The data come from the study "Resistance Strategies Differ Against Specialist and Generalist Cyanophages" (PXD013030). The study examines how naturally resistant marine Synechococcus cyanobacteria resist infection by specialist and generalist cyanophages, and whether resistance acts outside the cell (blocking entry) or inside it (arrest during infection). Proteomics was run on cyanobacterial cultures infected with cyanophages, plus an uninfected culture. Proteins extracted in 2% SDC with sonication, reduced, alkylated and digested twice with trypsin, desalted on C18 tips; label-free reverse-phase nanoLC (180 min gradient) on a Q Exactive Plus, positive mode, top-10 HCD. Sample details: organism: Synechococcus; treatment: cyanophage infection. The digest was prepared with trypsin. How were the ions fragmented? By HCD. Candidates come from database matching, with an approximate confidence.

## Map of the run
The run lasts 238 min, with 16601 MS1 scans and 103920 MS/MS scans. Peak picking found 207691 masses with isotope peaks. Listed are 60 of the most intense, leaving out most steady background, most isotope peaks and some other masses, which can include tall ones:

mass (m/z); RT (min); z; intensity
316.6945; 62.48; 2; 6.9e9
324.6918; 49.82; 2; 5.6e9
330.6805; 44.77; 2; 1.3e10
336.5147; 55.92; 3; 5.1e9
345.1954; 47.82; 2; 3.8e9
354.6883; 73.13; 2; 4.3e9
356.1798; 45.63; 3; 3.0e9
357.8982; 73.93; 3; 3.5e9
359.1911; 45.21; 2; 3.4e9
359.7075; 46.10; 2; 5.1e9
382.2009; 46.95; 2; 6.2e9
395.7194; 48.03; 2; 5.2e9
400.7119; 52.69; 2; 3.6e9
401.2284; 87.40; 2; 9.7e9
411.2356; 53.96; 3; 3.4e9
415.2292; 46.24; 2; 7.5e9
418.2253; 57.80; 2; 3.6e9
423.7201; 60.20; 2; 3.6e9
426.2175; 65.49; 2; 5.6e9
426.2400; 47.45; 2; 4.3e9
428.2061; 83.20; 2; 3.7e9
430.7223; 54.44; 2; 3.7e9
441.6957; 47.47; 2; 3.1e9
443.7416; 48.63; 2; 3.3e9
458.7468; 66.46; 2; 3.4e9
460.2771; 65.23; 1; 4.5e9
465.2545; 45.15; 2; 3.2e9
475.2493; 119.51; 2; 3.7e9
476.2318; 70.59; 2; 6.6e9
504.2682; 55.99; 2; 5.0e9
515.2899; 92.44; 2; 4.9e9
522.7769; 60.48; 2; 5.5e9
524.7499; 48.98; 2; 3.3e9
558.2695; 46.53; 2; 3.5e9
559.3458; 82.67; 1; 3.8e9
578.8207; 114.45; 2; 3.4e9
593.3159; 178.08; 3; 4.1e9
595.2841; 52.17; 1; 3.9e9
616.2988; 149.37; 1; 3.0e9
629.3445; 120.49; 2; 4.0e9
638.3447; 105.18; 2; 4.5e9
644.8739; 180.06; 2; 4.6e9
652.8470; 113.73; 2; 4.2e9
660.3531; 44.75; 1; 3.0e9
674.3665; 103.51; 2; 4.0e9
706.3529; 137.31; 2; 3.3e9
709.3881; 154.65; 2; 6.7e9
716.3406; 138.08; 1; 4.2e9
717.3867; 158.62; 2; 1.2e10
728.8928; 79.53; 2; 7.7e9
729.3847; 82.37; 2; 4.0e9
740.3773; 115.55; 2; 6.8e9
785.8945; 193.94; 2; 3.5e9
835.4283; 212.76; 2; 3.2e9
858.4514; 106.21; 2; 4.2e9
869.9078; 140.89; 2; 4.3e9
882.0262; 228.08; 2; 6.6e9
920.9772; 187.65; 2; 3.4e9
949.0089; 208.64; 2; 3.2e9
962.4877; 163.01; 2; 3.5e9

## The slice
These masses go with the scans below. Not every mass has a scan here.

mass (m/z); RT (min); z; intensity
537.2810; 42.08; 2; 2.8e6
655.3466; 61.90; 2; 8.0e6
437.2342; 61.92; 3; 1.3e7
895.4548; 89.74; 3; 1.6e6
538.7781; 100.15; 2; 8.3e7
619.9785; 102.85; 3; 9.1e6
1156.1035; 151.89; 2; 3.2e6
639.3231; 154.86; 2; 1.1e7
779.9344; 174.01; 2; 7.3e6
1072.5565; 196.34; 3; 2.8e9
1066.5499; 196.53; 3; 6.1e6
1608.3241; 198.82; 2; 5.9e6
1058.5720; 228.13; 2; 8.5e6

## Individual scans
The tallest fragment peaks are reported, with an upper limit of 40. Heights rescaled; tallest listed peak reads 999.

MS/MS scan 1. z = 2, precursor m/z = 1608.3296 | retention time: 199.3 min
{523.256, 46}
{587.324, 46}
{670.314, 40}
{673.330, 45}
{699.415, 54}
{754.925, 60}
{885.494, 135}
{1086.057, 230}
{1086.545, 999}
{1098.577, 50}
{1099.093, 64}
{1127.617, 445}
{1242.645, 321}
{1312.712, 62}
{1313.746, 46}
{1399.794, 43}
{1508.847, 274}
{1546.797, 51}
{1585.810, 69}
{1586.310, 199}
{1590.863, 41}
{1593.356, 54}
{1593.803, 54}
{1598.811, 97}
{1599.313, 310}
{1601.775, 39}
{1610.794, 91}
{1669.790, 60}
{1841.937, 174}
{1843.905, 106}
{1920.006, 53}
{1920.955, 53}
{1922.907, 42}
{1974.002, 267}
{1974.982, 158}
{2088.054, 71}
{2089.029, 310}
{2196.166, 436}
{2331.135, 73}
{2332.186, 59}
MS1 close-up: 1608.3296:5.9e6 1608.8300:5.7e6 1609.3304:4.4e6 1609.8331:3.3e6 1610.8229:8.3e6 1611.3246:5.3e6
Peptide: SVVTTVVTAADAAGRFPSQN[Deamidated]DLEAVQGNIQR
Confidence: 0.60
Fragment annotation: 587.32 [y(5)], 885.49 [y(8)], 1127.62 [y(10)], 1242.65 [y(11)], 1669.79 [y(15)], 1086.55 [y(20)^2], 1546.80 [b(16)], 1974.00 [b(20)], 2089.03 [b(21)], 2331.14 [b(23)], 1841.94 [b(19)-NH3], 1599.31 [precursor-H2O^2]

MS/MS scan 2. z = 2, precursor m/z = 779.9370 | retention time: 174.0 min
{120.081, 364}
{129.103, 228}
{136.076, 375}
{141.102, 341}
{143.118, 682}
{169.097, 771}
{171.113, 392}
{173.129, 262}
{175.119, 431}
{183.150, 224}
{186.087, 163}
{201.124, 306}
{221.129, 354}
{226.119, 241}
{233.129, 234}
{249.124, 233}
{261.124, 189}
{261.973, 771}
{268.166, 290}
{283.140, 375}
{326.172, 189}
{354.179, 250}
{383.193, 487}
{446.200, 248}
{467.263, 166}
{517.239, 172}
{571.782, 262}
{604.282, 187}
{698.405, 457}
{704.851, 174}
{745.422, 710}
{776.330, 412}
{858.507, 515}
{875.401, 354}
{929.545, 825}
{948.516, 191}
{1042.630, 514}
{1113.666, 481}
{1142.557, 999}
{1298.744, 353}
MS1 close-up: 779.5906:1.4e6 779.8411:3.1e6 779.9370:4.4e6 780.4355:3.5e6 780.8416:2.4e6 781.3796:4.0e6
Peptide: YPGQALALGEVALTR
Confidence: 0.99
Fragment annotation: 175.12 [y(1)], 745.42 [y(7)], 858.51 [y(8)], 929.55 [y(9)], 1042.63 [y(10)], 1113.67 [y(11)], 1298.74 [y(13)], 698.41 [y(14)^2], 261.12 [b(2)], 446.20 [b(4)], 517.24 [b(5)], 233.13 [a(2)], 283.14 [PGQ internal], 354.18 [PGQA internal], 467.26 [PGQAL internal], 136.08 [imm. Y]

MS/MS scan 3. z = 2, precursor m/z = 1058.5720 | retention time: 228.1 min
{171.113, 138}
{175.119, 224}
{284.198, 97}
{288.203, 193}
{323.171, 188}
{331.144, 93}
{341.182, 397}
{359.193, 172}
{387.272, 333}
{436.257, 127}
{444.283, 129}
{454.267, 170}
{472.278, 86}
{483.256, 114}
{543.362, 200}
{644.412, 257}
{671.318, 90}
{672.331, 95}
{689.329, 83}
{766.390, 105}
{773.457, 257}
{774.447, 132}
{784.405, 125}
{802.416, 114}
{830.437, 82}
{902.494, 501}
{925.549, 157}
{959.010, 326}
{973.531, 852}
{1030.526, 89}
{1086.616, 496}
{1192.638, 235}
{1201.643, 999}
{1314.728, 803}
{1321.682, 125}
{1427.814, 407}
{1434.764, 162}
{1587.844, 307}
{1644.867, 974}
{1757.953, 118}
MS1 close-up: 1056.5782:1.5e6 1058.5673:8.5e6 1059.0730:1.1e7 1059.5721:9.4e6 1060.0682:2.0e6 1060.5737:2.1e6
Peptide: GISTLGC[Carbamidomethyl]LLDLAEETGVVIR
Confidence: 0.99
Fragment annotation: 175.12 [y(1)], 288.20 [y(2)], 387.27 [y(3)], 543.36 [y(5)], 644.41 [y(6)], 773.46 [y(7)], 902.49 [y(8)], 973.53 [y(9)], 1086.62 [y(10)], 1201.64 [y(11)], 1314.73 [y(12)], 1427.81 [y(13)], 1587.84 [y(14)], 1644.87 [y(15)], 1757.95 [y(16)], 171.11 [b(2)], 359.19 [b(4)], 472.28 [b(5)], 689.33 [b(7)], 802.42 [b(8)], 1030.53 [b(10)], 341.18 [b(4)-H2O], 454.27 [b(5)-H2O], 671.32 [b(7)-H2O], 784.41 [b(8)-H2O], 444.28 [a(5)], 331.14 [LGC[Carbamidomethyl] internal]

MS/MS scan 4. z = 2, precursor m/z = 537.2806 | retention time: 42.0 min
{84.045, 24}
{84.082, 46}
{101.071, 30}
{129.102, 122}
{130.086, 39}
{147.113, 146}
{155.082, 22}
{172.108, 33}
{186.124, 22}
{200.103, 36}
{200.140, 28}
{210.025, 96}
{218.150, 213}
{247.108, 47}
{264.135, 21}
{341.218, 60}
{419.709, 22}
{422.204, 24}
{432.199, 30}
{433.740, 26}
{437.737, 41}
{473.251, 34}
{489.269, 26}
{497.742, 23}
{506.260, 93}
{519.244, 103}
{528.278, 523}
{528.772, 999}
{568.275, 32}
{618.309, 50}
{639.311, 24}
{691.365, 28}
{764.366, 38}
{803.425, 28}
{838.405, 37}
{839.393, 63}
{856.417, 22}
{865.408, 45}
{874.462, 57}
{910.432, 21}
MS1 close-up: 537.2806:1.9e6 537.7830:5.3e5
Peptide: QAAK[Carbamidomethyl]EAAEAK
Confidence: 0.75
Fragment annotation: 147.11 [y(1)], 218.15 [y(2)], 489.27 [y(5)], 618.31 [y(6)], 803.43 [y(7)], 874.46 [y(8)], 437.74 [y(8)^2], 473.25 [y(9)^2], 200.10 [b(2)], 856.42 [b(8)], 129.10 [y(1)-H2O], 130.09 [y(1)-NH3], 200.14 [y(2)-H2O], 568.28 [b(5)-NH3], 639.31 [b(6)-NH3], 838.41 [b(8)-H2O], 839.39 [b(8)-NH3], 419.71 [b(8)-H2O^2], 910.43 [b(9)-NH3], 101.07 [a(1)], 172.11 [a(2)], 528.28 [precursor-H2O^2], 528.77 [precursor-NH3^2], 84.05 [imm. E-H2O], 84.08 [imm. K-NH3]

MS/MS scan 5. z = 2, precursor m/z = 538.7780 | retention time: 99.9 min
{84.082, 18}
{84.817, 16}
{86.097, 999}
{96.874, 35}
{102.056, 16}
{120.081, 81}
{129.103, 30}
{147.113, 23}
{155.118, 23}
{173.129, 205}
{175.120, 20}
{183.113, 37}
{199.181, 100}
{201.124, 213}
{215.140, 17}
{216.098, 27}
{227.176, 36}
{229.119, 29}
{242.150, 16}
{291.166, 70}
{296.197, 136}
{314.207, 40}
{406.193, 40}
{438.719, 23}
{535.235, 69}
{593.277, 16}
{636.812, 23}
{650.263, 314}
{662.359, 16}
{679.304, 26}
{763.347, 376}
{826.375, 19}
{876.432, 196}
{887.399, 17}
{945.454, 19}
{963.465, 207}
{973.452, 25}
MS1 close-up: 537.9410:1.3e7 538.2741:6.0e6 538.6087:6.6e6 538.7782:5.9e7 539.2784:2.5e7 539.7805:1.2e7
Peptide: LSIIDEDGSK
Confidence: 0.99
Fragment annotation: 147.11 [y(1)], 291.17 [y(3)], 406.19 [y(4)], 535.24 [y(5)], 650.26 [y(6)], 763.35 [y(7)], 876.43 [y(8)], 438.72 [y(8)^2], 963.47 [y(9)], 201.12 [b(2)], 314.21 [b(3)], 129.10 [y(1)-H2O], 945.45 [y(9)-H2O], 183.11 [b(2)-H2O], 296.20 [b(3)-H2O], 173.13 [a(2)], 199.18 [II-CO internal], 227.18 [II internal], 229.12 [ID internal], 84.08 [imm. K-NH3], 86.10 [imm. L/I], 102.06 [imm. E]

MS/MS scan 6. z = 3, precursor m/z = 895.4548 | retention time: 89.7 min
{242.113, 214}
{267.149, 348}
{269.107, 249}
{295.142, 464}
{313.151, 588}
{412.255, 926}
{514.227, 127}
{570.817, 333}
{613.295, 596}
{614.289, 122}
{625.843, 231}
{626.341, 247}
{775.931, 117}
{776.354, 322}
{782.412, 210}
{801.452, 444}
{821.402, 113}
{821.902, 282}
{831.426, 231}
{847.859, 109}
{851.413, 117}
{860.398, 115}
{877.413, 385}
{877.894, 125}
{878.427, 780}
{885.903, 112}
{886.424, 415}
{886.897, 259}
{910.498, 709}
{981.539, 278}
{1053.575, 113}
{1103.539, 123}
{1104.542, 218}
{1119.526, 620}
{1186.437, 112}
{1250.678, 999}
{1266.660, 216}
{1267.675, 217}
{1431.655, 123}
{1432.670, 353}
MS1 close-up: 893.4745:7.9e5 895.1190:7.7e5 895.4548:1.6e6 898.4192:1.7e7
Peptide: no reliable match

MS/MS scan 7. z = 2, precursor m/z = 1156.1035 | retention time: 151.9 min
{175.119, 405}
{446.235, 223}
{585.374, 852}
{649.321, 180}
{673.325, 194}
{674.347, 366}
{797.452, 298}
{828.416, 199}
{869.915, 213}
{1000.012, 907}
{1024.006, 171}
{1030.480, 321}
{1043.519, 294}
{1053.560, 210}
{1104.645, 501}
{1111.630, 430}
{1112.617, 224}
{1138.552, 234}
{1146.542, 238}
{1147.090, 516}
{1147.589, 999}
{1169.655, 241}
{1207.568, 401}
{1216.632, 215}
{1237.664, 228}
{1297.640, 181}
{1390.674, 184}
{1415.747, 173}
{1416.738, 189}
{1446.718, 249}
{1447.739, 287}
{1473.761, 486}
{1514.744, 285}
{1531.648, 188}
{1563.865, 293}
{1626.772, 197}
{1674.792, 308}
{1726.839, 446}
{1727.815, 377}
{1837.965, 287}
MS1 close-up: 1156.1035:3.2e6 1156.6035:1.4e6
Peptide: KPSPPGEEQEQPPLPDLPSLR
Confidence: 0.90
Fragment annotation: 175.12 [y(1)], 585.37 [y(5)], 797.45 [y(7)], 1104.65 [y(10)], 1000.01 [y(18)^2], 1043.52 [y(19)^2], 1207.57 [b(11)], 1514.74 [b(14)], 1726.84 [b(16)], 1147.09 [precursor-H2O^2], 1147.59 [precursor-NH3^2]

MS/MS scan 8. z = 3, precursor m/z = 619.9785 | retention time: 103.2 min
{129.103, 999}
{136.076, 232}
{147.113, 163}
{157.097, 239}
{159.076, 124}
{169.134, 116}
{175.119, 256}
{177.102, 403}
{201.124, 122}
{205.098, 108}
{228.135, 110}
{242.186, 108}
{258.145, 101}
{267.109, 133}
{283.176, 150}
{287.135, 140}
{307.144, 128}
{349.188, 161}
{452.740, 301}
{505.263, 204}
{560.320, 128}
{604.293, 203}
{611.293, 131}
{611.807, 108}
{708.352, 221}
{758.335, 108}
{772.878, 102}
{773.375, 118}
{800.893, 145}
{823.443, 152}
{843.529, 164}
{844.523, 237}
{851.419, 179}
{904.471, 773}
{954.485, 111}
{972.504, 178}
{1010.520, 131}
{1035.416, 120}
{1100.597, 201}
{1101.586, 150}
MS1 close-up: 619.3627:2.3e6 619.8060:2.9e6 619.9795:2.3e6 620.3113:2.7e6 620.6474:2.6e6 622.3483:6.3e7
Peptide: GVTGQADEPVPGKW[Oxidation]IC[Carbamidomethyl]K
Confidence: 0.20
Other candidates: GVTGQADEPVP[Oxidation]GKWIC[Carbamidomethyl]K 0.20
The fragments leave the site open.
Fragment annotation (top candidate): 147.11 [y(1)], 307.14 [y(2)], 904.47 [y(7)], 452.74 [y(7)^2], 1100.60 [y(9)], 708.35 [y(12)^2], 800.89 [y(14)^2], 851.42 [y(15)^2], 157.10 [b(2)], 258.15 [b(3)], 758.34 [b(8)], 604.29 [y(4)-H2O], 129.10 [a(2)], 159.08 [TG internal], 201.12 [VT internal], 283.18 [PGK internal], 287.14 [TGQ internal]

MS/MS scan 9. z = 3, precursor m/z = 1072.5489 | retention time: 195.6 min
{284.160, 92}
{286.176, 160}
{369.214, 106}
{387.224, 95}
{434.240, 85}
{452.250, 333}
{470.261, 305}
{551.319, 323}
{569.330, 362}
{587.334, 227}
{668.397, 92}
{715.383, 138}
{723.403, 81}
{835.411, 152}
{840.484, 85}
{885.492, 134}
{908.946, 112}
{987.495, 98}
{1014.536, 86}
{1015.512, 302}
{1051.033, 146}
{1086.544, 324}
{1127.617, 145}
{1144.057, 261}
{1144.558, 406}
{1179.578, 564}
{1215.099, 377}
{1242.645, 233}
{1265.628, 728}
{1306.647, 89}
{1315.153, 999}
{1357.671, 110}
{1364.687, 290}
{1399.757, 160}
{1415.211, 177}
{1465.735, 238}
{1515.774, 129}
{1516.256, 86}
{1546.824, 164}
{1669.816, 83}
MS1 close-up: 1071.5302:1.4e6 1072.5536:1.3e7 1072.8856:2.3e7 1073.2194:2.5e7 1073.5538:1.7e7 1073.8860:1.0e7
Peptide: SVVTTVVTAADAAGRFPSQN[Deamidated]DLEAVQGNIQR
Confidence: 0.98
Fragment annotation: 715.38 [y(6)], 885.49 [y(8)], 1014.54 [y(9)], 1127.62 [y(10)], 1242.65 [y(11)], 1357.67 [y(12)], 1669.82 [y(15)], 835.41 [y(15)^2], 908.95 [y(16)^2], 1015.51 [y(18)^2], 1051.03 [y(19)^2], 1086.54 [y(20)^2], 1144.06 [y(21)^2], 1179.58 [y(22)^2], 1215.10 [y(23)^2], 1265.63 [y(24)^2], 1364.69 [y(26)^2], 1415.21 [y(27)^2], 1465.74 [y(28)^2], 286.18 [b(3)], 387.22 [b(4)], 1399.76 [b(15)], 1546.82 [b(16)], 987.50 [b(20)^2], 1315.15 [b(26)^2], 369.21 [b(4)-H2O], 470.26 [b(5)-H2O], 569.33 [b(6)-H2O], 668.40 [b(7)-H2O], 840.48 [b(9)-H2O], 1306.65 [b(26)-NH3^2], 1144.56 [y(21)^2 iso1]

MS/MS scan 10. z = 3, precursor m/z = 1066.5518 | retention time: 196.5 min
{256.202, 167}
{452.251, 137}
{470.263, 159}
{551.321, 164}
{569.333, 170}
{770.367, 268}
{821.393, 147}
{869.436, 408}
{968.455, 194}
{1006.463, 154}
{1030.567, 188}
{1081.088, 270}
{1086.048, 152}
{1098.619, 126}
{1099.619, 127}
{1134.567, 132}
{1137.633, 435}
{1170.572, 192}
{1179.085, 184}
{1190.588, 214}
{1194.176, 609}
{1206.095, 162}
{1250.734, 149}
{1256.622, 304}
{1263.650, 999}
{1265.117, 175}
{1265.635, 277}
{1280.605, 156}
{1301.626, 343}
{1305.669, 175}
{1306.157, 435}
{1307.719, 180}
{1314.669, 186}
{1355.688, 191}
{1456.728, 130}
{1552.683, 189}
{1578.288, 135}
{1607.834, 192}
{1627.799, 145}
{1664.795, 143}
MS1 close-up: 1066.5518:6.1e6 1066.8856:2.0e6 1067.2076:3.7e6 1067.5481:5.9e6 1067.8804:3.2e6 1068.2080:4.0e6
Peptide: unidentified

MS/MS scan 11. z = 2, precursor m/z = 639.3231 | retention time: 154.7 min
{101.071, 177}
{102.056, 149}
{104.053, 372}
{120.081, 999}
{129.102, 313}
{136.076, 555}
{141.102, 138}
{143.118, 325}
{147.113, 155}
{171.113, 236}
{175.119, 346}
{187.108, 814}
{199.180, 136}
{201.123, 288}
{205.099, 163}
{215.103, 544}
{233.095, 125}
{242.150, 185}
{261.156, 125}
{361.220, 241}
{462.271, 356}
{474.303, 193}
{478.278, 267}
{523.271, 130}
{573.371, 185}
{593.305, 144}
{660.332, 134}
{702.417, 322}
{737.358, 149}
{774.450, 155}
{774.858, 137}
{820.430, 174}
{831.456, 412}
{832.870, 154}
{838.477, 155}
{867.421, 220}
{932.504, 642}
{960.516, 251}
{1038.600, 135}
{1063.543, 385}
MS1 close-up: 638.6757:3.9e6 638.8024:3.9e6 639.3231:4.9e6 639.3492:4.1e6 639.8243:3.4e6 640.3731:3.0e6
Peptide: DVMTEEVLSVR
Confidence: 0.99
Fragment annotation: 175.12 [y(1)], 361.22 [y(3)], 474.30 [y(4)], 573.37 [y(5)], 702.42 [y(6)], 831.46 [y(7)], 932.50 [y(8)], 1063.54 [y(9)], 215.10 [b(2)], 523.27 [y(9)-H2O^2], 187.11 [a(2)], 201.12 [LS internal], 205.10 [MT-CO internal], 233.10 [MT internal], 102.06 [imm. E], 104.05 [imm. M]

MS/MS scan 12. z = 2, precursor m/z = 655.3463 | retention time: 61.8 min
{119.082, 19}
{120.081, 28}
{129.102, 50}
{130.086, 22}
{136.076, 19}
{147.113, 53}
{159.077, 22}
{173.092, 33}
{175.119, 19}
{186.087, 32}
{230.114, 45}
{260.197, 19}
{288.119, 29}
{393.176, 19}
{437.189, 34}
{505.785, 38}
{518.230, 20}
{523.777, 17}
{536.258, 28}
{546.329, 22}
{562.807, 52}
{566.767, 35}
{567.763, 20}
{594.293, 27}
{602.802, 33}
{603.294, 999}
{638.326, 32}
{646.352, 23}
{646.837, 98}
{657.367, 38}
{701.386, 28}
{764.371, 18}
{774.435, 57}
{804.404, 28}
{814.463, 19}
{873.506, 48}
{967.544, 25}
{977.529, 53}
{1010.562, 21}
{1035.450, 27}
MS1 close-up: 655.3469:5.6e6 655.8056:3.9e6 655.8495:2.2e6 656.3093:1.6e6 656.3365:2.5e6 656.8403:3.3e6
Peptide: NANHVEVGQTLK
Confidence: 0.99
Fragment annotation: 147.11 [y(1)], 260.20 [y(2)], 546.33 [y(5)], 774.44 [y(7)], 873.51 [y(8)], 1010.56 [y(9)], 505.79 [y(9)^2], 562.81 [y(10)^2], 186.09 [b(2)], 437.19 [b(4)], 536.26 [b(5)], 764.37 [b(7)], 129.10 [y(1)-H2O], 130.09 [y(1)-NH3], 646.84 [precursor-NH3^2]

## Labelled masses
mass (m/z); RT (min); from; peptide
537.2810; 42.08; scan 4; QAAK[Carbamidomethyl]EAAEAK (uncertain)
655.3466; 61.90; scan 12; NANHVEVGQTLK
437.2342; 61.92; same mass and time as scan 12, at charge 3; NANHVEVGQTLK
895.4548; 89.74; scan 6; unlabelled
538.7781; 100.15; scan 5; LSIIDEDGSK
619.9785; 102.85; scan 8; GVTGQADEPVPGKW[Oxidation]IC[Carbamidomethyl]K (only a guess)
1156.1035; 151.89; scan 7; KPSPPGEEQEQPPLPDLPSLR
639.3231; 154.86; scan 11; DVMTEEVLSVR
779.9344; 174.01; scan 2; YPGQALALGEVALTR
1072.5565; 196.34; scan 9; SVVTTVVTAADAAGRFPSQN[Deamidated]DLEAVQGNIQR
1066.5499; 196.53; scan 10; unlabelled
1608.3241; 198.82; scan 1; SVVTTVVTAADAAGRFPSQN[Deamidated]DLEAVQGNIQR (uncertain)
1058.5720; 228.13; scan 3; GISTLGC[Carbamidomethyl]LLDLAEETGVVIR